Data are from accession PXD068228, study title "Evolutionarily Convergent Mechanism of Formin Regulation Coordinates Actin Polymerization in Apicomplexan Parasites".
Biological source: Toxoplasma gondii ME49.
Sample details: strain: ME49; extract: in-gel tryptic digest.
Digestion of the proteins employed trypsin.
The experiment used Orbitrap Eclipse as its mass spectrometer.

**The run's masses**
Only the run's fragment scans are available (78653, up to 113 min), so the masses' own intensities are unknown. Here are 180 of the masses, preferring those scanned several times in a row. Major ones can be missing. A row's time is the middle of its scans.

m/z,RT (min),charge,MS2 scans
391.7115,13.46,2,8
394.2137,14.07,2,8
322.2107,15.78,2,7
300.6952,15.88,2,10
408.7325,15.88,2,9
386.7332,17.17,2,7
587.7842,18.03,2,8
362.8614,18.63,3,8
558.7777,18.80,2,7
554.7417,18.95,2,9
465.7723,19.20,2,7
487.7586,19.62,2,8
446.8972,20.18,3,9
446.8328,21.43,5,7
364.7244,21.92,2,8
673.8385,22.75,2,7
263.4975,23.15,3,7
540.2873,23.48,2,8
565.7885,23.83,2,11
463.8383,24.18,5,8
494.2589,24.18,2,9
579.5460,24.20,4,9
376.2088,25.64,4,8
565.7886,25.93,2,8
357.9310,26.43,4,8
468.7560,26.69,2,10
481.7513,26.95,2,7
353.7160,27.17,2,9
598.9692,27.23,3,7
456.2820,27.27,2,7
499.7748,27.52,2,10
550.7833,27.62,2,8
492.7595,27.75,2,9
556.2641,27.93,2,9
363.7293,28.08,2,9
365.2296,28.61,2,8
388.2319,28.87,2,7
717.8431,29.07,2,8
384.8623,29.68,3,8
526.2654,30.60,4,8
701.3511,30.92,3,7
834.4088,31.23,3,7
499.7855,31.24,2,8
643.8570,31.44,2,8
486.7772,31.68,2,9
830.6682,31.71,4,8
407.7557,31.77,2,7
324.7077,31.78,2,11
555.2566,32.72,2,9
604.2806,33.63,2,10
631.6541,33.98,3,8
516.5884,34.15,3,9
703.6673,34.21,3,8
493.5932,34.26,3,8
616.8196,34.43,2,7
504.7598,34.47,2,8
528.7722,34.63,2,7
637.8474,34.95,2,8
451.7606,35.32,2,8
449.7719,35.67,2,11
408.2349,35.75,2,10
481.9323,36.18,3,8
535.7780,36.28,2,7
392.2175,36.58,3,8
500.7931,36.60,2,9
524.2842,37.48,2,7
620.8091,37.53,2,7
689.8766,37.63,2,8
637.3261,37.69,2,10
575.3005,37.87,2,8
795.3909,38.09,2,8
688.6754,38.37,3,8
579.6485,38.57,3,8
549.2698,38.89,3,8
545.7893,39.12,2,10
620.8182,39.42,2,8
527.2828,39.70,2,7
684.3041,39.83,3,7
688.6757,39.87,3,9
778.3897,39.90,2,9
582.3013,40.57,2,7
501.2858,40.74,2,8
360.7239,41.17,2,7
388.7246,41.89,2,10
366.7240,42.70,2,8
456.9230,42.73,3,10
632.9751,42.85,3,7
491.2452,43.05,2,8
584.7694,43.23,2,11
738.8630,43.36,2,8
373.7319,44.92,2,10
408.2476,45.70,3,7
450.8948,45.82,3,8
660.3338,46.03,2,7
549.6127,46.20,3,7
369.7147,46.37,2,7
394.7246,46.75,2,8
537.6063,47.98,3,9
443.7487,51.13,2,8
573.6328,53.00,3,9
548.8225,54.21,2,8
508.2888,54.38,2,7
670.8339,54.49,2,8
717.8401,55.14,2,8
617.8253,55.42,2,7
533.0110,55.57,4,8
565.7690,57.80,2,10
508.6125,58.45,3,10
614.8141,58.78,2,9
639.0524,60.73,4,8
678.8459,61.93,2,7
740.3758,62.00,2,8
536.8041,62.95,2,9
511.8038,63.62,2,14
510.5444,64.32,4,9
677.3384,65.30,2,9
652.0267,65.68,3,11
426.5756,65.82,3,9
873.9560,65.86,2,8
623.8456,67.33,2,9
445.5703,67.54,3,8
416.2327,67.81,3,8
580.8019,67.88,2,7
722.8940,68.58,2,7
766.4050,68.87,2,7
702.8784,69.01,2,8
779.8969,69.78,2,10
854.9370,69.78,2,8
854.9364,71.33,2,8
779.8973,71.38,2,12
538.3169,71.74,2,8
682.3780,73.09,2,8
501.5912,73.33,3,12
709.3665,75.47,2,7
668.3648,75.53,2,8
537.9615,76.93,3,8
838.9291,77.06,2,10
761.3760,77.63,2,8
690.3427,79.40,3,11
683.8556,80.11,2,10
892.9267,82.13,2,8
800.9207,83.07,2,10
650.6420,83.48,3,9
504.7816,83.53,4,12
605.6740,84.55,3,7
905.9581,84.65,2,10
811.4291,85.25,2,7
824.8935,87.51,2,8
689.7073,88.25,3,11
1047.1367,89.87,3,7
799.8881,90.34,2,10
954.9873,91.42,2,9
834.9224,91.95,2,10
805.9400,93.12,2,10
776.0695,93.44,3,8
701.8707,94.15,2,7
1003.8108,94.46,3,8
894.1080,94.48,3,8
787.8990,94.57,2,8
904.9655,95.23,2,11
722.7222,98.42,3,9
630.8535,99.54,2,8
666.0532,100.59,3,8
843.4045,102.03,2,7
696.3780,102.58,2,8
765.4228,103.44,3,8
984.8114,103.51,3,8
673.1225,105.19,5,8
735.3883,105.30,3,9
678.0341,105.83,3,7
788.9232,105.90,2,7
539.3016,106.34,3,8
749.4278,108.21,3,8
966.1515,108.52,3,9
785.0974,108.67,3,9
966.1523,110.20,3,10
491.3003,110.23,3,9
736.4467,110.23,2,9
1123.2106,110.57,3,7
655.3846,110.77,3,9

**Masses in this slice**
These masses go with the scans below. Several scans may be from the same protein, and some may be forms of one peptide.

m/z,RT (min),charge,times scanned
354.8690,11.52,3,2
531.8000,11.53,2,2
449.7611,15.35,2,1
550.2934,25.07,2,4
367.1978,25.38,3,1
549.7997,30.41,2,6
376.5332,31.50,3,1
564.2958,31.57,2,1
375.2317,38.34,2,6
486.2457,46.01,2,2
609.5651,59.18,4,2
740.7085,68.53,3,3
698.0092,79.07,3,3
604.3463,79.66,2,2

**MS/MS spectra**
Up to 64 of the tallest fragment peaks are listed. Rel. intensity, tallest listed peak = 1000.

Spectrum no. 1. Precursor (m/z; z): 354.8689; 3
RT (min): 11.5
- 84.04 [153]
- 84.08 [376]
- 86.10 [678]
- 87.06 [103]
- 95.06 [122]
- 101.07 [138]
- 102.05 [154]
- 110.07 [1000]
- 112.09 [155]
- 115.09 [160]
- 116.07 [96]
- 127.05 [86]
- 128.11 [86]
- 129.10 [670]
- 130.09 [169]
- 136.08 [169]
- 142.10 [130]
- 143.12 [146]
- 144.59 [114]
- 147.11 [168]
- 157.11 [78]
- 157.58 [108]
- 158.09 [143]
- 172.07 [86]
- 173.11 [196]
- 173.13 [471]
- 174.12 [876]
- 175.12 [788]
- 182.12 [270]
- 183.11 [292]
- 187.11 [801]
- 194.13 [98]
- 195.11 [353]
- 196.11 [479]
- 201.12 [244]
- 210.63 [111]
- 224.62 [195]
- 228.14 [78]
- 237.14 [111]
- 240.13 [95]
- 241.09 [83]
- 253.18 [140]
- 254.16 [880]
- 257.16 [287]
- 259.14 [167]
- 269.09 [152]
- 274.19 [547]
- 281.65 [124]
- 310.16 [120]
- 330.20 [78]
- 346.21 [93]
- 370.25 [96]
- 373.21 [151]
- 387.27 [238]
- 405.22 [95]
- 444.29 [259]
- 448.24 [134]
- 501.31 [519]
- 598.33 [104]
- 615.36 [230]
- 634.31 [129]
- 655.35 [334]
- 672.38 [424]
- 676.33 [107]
Best match: RPHGNGGIVR
Confidence: secure
Protein: Ribosomal protein RPL35A (RPL35A, A0A125YPQ7)
Peak identities:
Imm-L/I: 86.10
Imm-N: 87.06
Imm-H: 110.07
Imm-R-NH3: 112.09
y1-H2O: 157.11
y1-NH3: 158.09
internal GN: 172.07
y1: 175.12
b3-H2O++: 187.11
b3++: 196.11
b4++: 224.62
internal GGI: 228.14
b2-NH3: 237.14
b2: 254.16
y2-NH3: 257.16
y2: 274.19
b5++: 281.65
b6++: 310.16
b3-H2O: 373.21
y3: 387.27
y8++: 405.22
y4: 444.29
b4: 448.24
y5: 501.31
y6-NH3: 598.33
y6: 615.36
y7-NH3: 655.35
y7: 672.38
b7: 676.33

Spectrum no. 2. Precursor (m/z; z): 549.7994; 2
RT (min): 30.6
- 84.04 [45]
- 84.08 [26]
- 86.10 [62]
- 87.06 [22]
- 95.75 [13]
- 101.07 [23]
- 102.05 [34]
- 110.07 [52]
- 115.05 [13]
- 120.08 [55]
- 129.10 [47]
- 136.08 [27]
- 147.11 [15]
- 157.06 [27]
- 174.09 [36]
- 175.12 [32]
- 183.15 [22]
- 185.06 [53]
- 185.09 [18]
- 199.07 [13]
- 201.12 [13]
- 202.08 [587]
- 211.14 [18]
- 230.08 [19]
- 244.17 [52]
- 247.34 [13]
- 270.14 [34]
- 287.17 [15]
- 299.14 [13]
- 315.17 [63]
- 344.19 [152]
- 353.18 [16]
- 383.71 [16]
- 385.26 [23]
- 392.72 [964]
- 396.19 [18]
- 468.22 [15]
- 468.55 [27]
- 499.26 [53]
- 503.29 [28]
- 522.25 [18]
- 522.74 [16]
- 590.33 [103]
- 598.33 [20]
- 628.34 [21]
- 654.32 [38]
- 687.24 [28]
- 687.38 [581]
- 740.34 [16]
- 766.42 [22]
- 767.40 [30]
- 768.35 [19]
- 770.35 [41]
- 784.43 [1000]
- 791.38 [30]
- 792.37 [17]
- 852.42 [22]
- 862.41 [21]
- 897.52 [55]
Best match: SNLPPSSIAGR
Confidence: secure
Protein: Ribosomal protein RPL35A (RPL35A, A0A125YPQ7)
Peak identities:
Imm-L/I: 86.10
Imm-N: 87.06
a2: 174.09
y1: 175.12
internal LP-CO: 183.15
b2-NH3: 185.06
internal PS: 185.09
internal SI: 201.12
b2: 202.08
internal LP: 211.14
a3: 287.17
b3: 315.17
y7++: 344.19
y8-H2O++: 383.71
y8++: 392.72
y5: 503.29
y6: 590.33
y7: 687.38
y8-H2O: 766.42
y8-NH3: 767.40
y8: 784.43
y9: 897.52

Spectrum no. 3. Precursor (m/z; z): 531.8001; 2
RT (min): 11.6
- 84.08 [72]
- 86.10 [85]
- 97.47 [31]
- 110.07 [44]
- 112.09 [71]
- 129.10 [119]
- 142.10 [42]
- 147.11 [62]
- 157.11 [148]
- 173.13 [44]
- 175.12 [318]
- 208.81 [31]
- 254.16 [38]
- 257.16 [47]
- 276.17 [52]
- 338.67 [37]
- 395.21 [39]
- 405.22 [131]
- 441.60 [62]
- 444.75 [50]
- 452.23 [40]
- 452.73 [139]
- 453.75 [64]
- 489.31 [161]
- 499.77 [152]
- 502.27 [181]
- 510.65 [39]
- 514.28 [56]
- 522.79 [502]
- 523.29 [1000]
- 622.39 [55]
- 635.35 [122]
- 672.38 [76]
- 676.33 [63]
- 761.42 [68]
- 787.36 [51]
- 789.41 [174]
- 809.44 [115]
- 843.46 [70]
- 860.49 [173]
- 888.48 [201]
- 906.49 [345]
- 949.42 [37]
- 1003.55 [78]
Same neutral mass as scan 1, at another charge and at about the same time. Shared peaks include scan 1's b2, b7, y1, y7 and y8++.
Best match: RPHGNGGIVR
Confidence: secure
Protein: Ribosomal protein RPL35A (RPL35A, A0A125YPQ7)
Peak identities:
Imm-L/I: 86.10
Imm-H: 110.07
Imm-R-NH3: 112.09
y1-H2O: 157.11
y1: 175.12
b2: 254.16
y2-NH3: 257.16
b7++: 338.67
b8++: 395.21
y8++: 405.22
b9++: 444.75
y9++: 453.75
parent-H2O++: 522.79
parent-NH3++: 523.29
y7: 672.38
b7: 676.33
a8: 761.42
b8: 789.41
y8: 809.44
a9: 860.49
b9: 888.48
y9: 906.49

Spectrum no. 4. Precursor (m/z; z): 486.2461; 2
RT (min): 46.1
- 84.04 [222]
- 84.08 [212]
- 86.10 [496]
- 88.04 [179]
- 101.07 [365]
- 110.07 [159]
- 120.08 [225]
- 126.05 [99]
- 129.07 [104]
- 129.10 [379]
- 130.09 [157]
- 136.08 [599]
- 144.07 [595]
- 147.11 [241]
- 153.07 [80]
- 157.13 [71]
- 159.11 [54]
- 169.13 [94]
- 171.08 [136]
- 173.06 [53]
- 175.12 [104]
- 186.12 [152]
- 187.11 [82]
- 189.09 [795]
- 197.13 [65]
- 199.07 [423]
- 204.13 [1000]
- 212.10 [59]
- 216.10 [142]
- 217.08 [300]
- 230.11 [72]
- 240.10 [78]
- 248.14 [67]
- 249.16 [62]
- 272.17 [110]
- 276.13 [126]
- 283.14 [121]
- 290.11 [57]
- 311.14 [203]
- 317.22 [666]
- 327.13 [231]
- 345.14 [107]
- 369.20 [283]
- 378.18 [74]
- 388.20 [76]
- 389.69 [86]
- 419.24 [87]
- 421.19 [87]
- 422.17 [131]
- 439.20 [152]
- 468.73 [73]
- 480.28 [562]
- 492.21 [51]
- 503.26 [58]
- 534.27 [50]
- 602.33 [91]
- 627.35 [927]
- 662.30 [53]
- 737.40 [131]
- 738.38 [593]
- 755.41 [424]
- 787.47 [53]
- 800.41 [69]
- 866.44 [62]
Best match: DTQFYLGK
Confidence: secure
Protein: Ribosomal protein RPL35A (RPL35A, A0A125YPQ7)
Peak identities:
Imm-Q-NH3: 84.04
Imm-K-NH3: 84.08
Imm-L/I: 86.10
a1: 88.04
Imm-Q: 101.07
Imm-F: 120.08
y1-H2O: 129.10
y1-NH3: 130.09
Imm-Y: 136.08
y1: 147.11
y2-H2O: 186.12
y2-NH3: 187.11
a2: 189.09
b2-H2O: 199.07
y2: 204.13
internal TQ-H2O: 212.10
b2: 217.08
internal TQ: 230.11
internal QF-CO: 248.14
internal QF: 276.13
internal FY-CO: 283.14
internal FY: 311.14
y3: 317.22
b3-H2O: 327.13
b3: 345.14
internal QFY: 439.20
y4: 480.28
b4: 492.21
y5: 627.35
y6-NH3: 738.38
y6: 755.41

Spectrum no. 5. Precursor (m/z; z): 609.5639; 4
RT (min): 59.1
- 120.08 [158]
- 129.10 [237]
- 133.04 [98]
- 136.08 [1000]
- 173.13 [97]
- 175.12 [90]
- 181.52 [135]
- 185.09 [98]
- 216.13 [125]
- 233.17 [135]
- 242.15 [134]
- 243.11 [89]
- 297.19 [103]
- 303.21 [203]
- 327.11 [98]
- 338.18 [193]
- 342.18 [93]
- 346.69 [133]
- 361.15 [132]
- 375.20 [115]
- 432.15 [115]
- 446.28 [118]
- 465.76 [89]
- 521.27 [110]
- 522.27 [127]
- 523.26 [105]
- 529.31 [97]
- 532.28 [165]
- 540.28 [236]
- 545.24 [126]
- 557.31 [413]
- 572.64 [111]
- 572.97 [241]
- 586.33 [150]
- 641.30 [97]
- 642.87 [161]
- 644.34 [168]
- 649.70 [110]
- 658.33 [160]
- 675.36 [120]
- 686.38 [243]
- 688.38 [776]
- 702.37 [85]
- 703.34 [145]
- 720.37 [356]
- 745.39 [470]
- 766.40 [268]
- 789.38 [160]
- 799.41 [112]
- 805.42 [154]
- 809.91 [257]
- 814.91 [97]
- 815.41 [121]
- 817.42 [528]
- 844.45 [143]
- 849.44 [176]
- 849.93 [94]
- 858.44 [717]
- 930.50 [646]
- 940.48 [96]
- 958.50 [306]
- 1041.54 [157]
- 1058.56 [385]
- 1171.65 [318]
Best match: SKVNQYPSC[Carbamidomethyl]SLLQLEGVNDRK
Confidence: secure
Protein: Ribosomal protein RPL35A (RPL35A, A0A125YPQ7)
Peak identities:
y1-H2O: 129.10
Imm-C(cam): 133.04
Imm-Y: 136.08
internal PS: 185.09
b2: 216.13
internal LQ: 242.15
internal NQ: 243.11
b3-H2O: 297.19
y2: 303.21
internal VNQ: 342.18
internal C[Carbamidomethyl]SL: 361.15
internal PSC[Carbamidomethyl]S: 432.15
y8++: 465.76
y9-NH3++: 521.27
a5: 529.31
y4: 532.28
y14+++: 540.28
internal PSC[Carbamidomethyl]SL: 545.24
b5: 557.31
y15+++: 572.64
y10++: 586.33
y11++: 642.87
y12++: 686.38
y6: 688.38
b6-H2O: 702.37
b6-NH3: 703.34
b6: 720.37
y13++: 766.40
b7-H2O: 799.41
b14++: 809.91
b7: 817.42
y15-H2O++: 849.44
y15-NH3++: 849.93
y15++: 858.44
y8: 930.50
y9-NH3: 1041.54
y9: 1058.56
y10: 1171.65

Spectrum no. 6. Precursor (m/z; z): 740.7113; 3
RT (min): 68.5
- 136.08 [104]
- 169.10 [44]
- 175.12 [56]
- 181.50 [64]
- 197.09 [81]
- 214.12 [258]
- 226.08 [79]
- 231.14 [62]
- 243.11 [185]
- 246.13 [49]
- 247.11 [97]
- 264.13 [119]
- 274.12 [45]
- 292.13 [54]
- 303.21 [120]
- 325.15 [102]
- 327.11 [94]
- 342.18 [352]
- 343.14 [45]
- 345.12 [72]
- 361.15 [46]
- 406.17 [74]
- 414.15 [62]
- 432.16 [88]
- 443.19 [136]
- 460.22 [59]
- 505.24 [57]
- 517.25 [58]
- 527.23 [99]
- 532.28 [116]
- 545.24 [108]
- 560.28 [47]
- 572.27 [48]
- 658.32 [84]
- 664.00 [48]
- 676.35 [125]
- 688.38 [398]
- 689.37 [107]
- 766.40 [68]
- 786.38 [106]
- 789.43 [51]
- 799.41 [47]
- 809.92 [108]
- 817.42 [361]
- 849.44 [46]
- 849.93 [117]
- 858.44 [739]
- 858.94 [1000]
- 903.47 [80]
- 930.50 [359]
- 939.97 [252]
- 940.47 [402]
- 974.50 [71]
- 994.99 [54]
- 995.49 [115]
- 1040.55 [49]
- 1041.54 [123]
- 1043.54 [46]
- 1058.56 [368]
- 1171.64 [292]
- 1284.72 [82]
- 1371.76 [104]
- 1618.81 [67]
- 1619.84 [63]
Against scan 5, the neutral mass is about 215.11 Da lighter. The peaks in common include scan 5's y2, y4, y6, y8, y9, y10, y13++ and y15++. Shifted by that mass: that scan's b6 to 505.24 (b4 here).
Best match: VNQYPSC[Carbamidomethyl]SLLQLEGVNDRK
Confidence: secure
Protein: Ribosomal protein RPL35A (RPL35A, A0A125YPQ7)
Peak identities:
Imm-Y: 136.08
b2-NH3: 197.09
b2: 214.12
internal NQ: 243.11
internal QY-CO: 264.13
internal QY: 292.13
y2: 303.21
b3-NH3: 325.15
internal PSC[Carbamidomethyl]-H2O: 327.11
b3: 342.18
internal C[Carbamidomethyl]SL-H2O: 343.14
internal PSC[Carbamidomethyl]: 345.12
internal C[Carbamidomethyl]SL: 361.15
internal NQY: 406.17
internal PSC[Carbamidomethyl]S: 432.16
b4: 505.24
y4: 532.28
internal PSC[Carbamidomethyl]SL: 545.24
internal PSC[Carbamidomethyl]SLL: 658.32
y6: 688.38
y13++: 766.40
y7-H2O: 799.41
y14++: 809.92
y7: 817.42
y15-H2O++: 849.44
y15-NH3++: 849.93
y15++: 858.44
y15++ isotope: 858.94
y8: 930.50
y16++: 939.97
y16++ isotope: 940.47
y17-H2O++: 994.99
y17-NH3++: 995.49
y9-H2O: 1040.55
y9-NH3: 1041.54
y9: 1058.56
y10: 1171.64
y11: 1284.72
y12: 1371.76
y14: 1618.81

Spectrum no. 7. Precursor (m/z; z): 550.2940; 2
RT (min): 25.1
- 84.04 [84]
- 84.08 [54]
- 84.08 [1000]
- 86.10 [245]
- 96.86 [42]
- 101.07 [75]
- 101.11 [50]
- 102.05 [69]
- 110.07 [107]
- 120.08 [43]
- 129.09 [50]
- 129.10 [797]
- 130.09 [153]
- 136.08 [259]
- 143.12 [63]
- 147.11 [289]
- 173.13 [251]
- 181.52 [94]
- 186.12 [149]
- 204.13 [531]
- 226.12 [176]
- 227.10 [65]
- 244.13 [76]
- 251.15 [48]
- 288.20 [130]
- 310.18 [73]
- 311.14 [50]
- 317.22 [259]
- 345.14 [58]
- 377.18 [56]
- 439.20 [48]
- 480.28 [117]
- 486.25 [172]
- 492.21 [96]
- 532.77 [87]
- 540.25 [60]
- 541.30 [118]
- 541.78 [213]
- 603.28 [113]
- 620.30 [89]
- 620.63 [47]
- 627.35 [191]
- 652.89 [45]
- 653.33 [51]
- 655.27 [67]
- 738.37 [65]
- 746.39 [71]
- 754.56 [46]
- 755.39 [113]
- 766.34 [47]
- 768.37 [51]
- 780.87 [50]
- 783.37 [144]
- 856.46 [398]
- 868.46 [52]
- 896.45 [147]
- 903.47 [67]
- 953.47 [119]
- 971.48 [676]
Against scan 4, this peptide measures about 128.10 Da heavier. Shared peaks include that scan's y1, y2, y3, y4 and y5. Shifted by that mass: that scan's b4 to 620.30 (b5 here).
Best match: KDTQFYLGK
Confidence: secure
Protein: Ribosomal protein RPL35A (RPL35A, A0A125YPQ7)
Peak identities:
Imm-Q-NH3: 84.04
Imm-K-NH3: 84.08
Imm-L/I: 86.10
Imm-Q: 101.07
a1: 101.11
Imm-F: 120.08
y1-H2O: 129.10
y1-NH3: 130.09
Imm-Y: 136.08
y1: 147.11
y2-H2O: 186.12
y2: 204.13
b2-H2O: 226.12
b2-NH3: 227.10
b2: 244.13
internal FY: 311.14
y3: 317.22
internal DTQ: 345.14
internal TQF: 377.18
internal QFY: 439.20
y4: 480.28
internal DTQF: 492.21
parent-NH3++: 541.78
b5-NH3: 603.28
b5: 620.30
y5: 627.35
b6-NH3: 766.34
b6: 783.37
y7: 856.46
a7: 868.46
b7: 896.45
b8: 953.47
y8: 971.48

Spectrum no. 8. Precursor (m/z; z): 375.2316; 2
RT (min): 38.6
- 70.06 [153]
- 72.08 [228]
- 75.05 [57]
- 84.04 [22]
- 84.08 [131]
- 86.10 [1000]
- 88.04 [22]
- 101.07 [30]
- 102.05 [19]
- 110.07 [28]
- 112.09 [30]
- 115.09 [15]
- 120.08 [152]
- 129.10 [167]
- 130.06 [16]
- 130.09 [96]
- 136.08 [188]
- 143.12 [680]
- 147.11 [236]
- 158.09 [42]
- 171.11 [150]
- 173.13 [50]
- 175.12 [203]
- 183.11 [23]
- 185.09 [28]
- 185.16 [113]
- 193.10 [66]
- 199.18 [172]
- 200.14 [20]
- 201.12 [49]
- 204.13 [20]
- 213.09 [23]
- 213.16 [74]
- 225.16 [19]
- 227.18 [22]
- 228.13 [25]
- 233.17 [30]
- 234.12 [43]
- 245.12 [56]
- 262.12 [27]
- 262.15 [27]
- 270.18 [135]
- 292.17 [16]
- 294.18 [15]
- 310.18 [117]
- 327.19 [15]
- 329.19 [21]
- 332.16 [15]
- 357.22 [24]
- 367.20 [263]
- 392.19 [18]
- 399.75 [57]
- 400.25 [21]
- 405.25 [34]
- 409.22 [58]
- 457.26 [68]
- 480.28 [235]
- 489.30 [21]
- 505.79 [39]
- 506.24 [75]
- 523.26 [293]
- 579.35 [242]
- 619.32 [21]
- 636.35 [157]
Best match: GIVLGYK
Confidence: secure
Protein: Ribosomal protein RPL35A (RPL35A, A0A125YPQ7)
Peak identities:
Imm-V: 72.08
Imm-K-NH3: 84.08
Imm-L/I: 86.10
y1-H2O: 129.10
y1-NH3: 130.09
Imm-Y: 136.08
a2: 143.12
y1: 147.11
b2: 171.11
internal IV-CO: 185.16
internal IV: 213.16
b3: 270.18
y2-H2O: 292.17
y2: 310.18
y3: 367.20
y4: 480.28
y5: 579.35

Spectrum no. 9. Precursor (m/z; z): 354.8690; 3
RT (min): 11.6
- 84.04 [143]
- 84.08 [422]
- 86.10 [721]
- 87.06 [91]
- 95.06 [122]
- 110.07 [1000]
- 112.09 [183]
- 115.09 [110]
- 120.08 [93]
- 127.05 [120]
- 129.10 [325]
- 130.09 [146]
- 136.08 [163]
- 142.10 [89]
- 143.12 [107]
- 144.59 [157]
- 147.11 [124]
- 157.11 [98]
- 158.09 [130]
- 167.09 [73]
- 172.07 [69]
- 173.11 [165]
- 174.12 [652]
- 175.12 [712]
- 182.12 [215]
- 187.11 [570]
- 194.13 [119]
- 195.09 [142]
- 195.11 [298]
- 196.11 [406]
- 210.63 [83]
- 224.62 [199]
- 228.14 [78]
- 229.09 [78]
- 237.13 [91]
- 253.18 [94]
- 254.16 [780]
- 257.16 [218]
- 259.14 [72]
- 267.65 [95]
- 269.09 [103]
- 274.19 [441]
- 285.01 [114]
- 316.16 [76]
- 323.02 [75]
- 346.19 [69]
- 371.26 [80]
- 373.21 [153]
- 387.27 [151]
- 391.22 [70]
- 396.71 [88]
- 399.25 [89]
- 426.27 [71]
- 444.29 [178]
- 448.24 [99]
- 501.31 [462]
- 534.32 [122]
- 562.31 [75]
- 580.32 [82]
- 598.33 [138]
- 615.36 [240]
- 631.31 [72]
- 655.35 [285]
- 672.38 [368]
Same precursor as scan 1 and at about the same time. Recurring here: scan 1's b4++, y1, y2, y3, y4, y5, y6 and y7.
Best match: RPHGNGGIVR
Confidence: secure
Protein: Ribosomal protein RPL35A (RPL35A, A0A125YPQ7)
Peak identities:
Imm-L/I: 86.10
Imm-N: 87.06
Imm-H: 110.07
Imm-R-NH3: 112.09
y1-H2O: 157.11
y1-NH3: 158.09
internal HG-CO: 167.09
internal GN: 172.07
y1: 175.12
b3-H2O++: 187.11
internal HG: 195.09
b3++: 196.11
b4++: 224.62
internal GGI: 228.14
internal GNG: 229.09
b2-NH3: 237.13
b2: 254.16
y2-NH3: 257.16
y2: 274.19
b3-H2O: 373.21
y3: 387.27
b3: 391.22
y8-NH3++: 396.71
y4: 444.29
b4: 448.24
y5: 501.31
y6-NH3: 598.33
y6: 615.36
y7-NH3: 655.35
y7: 672.38

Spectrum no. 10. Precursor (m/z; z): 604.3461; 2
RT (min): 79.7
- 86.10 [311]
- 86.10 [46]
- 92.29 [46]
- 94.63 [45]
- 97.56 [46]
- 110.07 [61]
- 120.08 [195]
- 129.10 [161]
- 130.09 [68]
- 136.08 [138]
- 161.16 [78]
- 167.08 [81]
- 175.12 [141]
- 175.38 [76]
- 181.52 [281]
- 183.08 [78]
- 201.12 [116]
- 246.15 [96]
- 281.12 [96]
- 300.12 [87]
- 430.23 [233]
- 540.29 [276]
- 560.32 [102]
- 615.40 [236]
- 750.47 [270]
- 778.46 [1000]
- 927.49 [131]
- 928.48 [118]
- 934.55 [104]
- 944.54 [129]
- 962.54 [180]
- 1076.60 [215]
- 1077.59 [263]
Best match: VRVFLYPSNI
Confidence: probable
Protein: Ribosomal protein RPL35A (RPL35A, A0A125YPQ7)
Peak identities:
Imm-L/I: 86.10
Imm-F: 120.08
Imm-Y: 136.08
y2: 246.15
y4: 430.23
b5: 615.40
a6: 750.47
b6: 778.46
b8-H2O: 944.54
b8: 962.54
b9: 1076.60

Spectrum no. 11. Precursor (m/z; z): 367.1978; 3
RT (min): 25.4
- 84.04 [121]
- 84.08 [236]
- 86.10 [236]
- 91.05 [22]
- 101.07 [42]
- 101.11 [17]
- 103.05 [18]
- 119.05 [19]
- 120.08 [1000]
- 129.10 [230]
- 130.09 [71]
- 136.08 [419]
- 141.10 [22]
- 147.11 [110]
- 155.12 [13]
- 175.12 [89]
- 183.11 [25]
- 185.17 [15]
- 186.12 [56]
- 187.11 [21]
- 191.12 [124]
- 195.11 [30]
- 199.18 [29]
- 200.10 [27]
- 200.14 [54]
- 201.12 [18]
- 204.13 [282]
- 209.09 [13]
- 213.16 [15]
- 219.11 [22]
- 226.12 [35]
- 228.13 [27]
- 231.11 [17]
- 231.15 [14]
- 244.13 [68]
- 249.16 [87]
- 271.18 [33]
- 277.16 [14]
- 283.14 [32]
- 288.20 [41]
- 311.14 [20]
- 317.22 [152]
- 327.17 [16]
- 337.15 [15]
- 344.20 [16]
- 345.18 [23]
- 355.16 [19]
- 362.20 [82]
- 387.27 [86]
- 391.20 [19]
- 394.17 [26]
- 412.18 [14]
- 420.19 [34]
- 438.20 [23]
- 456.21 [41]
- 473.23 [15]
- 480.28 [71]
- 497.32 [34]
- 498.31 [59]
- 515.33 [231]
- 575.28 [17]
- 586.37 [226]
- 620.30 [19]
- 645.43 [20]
The same neutral mass as scan 7, at another charge and at about the same time. Recurring here: scan 7's b2, b5, y1, y2, y3 and y4.
Best match: KDTQFYLGK
Confidence: secure
Protein: Ribosomal protein RPL35A (RPL35A, A0A125YPQ7)
Peak identities:
Imm-Q-NH3: 84.04
Imm-K-NH3: 84.08
Imm-L/I: 86.10
Imm-Q: 101.07
a1: 101.11
Imm-F: 120.08
y1-H2O: 129.10
y1-NH3: 130.09
Imm-Y: 136.08
y1: 147.11
y2-H2O: 186.12
y2-NH3: 187.11
y2: 204.13
b2-H2O: 226.12
b2: 244.13
internal YL-CO: 249.16
internal YL: 277.16
internal FY-CO: 283.14
internal FY: 311.14
y3: 317.22
b3-H2O: 327.17
b3: 345.18
b4-NH3: 456.21
b4: 473.23
y4: 480.28
b5: 620.30

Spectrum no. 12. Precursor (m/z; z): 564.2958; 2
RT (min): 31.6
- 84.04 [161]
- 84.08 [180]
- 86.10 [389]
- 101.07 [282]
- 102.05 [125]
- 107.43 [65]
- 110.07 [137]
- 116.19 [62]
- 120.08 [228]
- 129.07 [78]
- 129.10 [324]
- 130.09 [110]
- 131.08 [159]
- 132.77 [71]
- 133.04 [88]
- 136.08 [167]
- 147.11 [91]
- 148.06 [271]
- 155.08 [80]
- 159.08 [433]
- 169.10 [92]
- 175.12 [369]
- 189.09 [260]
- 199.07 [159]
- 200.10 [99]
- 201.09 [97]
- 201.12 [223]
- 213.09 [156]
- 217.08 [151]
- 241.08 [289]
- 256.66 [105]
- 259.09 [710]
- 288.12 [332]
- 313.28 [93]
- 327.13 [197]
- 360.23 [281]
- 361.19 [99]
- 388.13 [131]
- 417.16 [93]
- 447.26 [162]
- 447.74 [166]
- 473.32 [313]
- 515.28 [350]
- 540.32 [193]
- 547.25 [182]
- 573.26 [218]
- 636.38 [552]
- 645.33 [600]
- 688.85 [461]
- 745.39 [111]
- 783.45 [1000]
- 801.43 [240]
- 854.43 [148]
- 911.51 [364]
Relative to scan 4, the neutral mass is about 156.10 Da heavier. Recurring here: scan 4's b2. Moved by the same mass: that scan's y2 to 360.23 (y3 here), y3 to 473.32 (y4 here), y4 to 636.38 (y5 here), y5 to 783.45 (y6 here), y6 to 911.51 (y7 here).
Best match: DTQFYLGKR
Confidence: secure
Protein: Ribosomal protein RPL35A (RPL35A, A0A125YPQ7)
Peak identities:
Imm-Q-NH3: 84.04
Imm-K-NH3: 84.08
Imm-L/I: 86.10
Imm-Q: 101.07
Imm-F: 120.08
Imm-Y: 136.08
y1: 175.12
a2: 189.09
b2-H2O: 199.07
b2: 217.08
b3-H2O: 327.13
y3: 360.23
y7-NH3++: 447.74
y4: 473.32
y5: 636.38
y6: 783.45
y7: 911.51

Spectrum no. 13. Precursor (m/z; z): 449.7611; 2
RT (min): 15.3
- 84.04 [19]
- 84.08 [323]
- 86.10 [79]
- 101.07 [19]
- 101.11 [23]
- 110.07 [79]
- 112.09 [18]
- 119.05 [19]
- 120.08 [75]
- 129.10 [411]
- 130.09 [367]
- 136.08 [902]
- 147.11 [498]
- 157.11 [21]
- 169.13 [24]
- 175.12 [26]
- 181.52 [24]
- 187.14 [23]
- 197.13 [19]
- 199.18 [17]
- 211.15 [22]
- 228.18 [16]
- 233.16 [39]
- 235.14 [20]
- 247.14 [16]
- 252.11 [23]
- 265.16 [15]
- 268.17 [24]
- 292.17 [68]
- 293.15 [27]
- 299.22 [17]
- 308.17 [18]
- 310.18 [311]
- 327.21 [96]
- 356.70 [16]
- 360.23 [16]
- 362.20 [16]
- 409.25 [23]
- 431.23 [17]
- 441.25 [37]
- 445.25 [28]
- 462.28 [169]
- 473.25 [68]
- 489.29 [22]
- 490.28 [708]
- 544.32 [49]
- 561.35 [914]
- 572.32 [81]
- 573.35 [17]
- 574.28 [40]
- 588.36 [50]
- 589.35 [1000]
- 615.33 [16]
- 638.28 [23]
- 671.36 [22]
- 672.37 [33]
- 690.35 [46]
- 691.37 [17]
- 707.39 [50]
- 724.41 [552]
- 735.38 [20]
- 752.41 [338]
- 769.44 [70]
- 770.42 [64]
Best match: RVAYVYK
Confidence: secure
Protein: Ribosomal protein RPL35A (RPL35A, A0A125YPQ7)
Peak identities:
Imm-K-NH3: 84.08
Imm-K: 101.11
Imm-R-NH3: 112.09
y1-H2O: 129.10
y1-NH3: 130.09
Imm-Y: 136.08
y1: 147.11
a2: 228.18
y2-H2O: 292.17
y2-NH3: 293.15
a3: 299.22
y2: 310.18
b3: 327.21
y3: 409.25
parent-NH3++: 441.25
a4: 462.28
b4-NH3: 473.25
b4: 490.28
a5: 561.35
b5: 589.35
a6: 724.41
b6-NH3: 735.38
b6: 752.41

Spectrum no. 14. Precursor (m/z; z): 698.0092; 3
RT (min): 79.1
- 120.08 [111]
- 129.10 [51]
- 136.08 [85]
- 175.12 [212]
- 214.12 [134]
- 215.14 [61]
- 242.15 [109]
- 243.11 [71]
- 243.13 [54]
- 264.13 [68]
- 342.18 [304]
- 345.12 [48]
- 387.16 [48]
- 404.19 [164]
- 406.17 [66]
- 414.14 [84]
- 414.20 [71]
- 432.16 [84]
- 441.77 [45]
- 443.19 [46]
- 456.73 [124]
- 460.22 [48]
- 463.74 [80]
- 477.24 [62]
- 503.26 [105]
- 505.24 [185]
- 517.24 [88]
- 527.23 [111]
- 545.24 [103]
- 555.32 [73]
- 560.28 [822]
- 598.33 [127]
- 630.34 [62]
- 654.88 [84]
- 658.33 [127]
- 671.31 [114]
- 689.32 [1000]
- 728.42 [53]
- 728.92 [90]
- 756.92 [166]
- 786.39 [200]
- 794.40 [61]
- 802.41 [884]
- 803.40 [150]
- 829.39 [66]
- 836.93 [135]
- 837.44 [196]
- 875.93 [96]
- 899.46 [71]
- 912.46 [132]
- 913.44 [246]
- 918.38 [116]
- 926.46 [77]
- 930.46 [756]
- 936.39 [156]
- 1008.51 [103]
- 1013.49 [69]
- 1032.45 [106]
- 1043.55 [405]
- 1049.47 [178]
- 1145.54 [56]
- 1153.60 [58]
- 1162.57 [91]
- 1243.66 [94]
Compared with scan 6, this peptide measures about 128.11 Da lighter. Recurring here: scan 6's b2, b3 and b4. Moved by the same mass: that scan's y4 to 404.19 (y3 here), y6 to 560.28 (y5 here), y8 to 802.41 (y7 here), y9 to 930.46 (y8 here), y10 to 1043.55 (y9 here).
Best match: VNQYPSC[Carbamidomethyl]SLLQLEGVNDR
Confidence: secure
Protein: Ribosomal protein RPL35A (RPL35A, A0A125YPQ7)
Peak identities:
Imm-Y: 136.08
y1: 175.12
b2: 214.12
internal LE-CO: 215.14
internal LQ: 242.15
internal NQ: 243.11
internal LE: 243.13
b3: 342.18
internal PSC[Carbamidomethyl]: 345.12
y3-NH3: 387.16
y3: 404.19
internal NQY: 406.17
internal PSC[Carbamidomethyl]S: 432.16
y8-H2O++: 456.73
a4: 477.24
y4: 503.26
b4: 505.24
internal PSC[Carbamidomethyl]SL: 545.24
y5: 560.28
internal PSC[Carbamidomethyl]SLL: 658.33
b6-H2O: 671.31
b6: 689.32
y14++: 794.40
y7: 802.41
y15++: 875.93
y8-H2O: 912.46
y8-NH3: 913.44
b8-H2O: 918.38
y8: 930.46
b8: 936.39
b9-NH3: 1032.45
y9: 1043.55
b9: 1049.47
b10-NH3: 1145.54
y11: 1243.66

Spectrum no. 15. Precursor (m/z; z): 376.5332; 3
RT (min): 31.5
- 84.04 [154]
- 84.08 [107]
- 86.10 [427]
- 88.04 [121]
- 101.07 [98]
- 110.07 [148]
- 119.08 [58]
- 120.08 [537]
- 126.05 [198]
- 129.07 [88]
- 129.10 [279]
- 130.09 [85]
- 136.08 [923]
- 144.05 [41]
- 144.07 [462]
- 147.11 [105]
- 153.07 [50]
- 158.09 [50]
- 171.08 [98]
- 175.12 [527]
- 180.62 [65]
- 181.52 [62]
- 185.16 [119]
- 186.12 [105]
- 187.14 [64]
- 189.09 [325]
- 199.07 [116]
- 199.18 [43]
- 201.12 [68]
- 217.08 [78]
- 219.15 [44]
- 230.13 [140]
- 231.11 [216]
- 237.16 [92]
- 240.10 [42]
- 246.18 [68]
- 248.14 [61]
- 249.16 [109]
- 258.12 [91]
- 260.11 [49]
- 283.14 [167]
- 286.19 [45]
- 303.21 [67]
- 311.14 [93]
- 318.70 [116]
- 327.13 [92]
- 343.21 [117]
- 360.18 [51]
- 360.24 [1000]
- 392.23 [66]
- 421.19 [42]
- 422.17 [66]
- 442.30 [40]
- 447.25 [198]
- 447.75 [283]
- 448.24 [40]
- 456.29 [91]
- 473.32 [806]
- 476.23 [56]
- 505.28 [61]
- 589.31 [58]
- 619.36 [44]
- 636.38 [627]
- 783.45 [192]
The same neutral mass as scan 12, at another charge and at about the same time. The peaks in common include scan 12's b2, y1, y3, y4, y5 and y6.
Best match: DTQFYLGKR
Confidence: secure
Protein: Ribosomal protein RPL35A (RPL35A, A0A125YPQ7)
Peak identities:
Imm-Q-NH3: 84.04
Imm-K-NH3: 84.08
Imm-L/I: 86.10
a1: 88.04
Imm-Q: 101.07
Imm-F: 120.08
Imm-Y: 136.08
y1-NH3: 158.09
y1: 175.12
y3++: 180.62
internal GK: 186.12
a2: 189.09
b2-H2O: 199.07
b2: 217.08
y4++: 237.16
internal FY-CO: 283.14
y2-NH3: 286.19
y2: 303.21
internal FY: 311.14
y5++: 318.70
b3-H2O: 327.13
y3-NH3: 343.21
y3: 360.24
y6++: 392.23
y7-NH3++: 447.75
y4-NH3: 456.29
y4: 473.32
y5-NH3: 619.36
y5: 636.38
y6: 783.45

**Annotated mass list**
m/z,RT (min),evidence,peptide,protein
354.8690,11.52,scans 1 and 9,RPHGNGGIVR,RPL35A
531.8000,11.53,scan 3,RPHGNGGIVR,RPL35A
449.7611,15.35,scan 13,RVAYVYK,RPL35A
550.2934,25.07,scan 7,KDTQFYLGK,RPL35A
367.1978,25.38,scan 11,KDTQFYLGK,RPL35A
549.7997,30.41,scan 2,SNLPPSSIAGR,RPL35A
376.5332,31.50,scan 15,DTQFYLGKR,RPL35A
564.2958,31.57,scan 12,DTQFYLGKR,RPL35A
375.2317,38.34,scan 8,GIVLGYK,RPL35A
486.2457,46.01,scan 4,DTQFYLGK,RPL35A
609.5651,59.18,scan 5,SKVNQYPSC[Carbamidomethyl]SLLQLEGVNDRK,RPL35A
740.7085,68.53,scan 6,VNQYPSC[Carbamidomethyl]SLLQLEGVNDRK,RPL35A
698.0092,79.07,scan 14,VNQYPSC[Carbamidomethyl]SLLQLEGVNDR,RPL35A
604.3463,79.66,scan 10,VRVFLYPSNI,RPL35A

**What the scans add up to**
- Scans 1, 2, 3, 4, 5, 6, 7, 8, 9, 10, 11, 12, 13, 14 and 15: 11 peptides of Ribosomal protein RPL35A (RPL35A, A0A125YPQ7). These scans cover residues 16-22, 24-59, 78-87 and 92-112 of its 112 residues.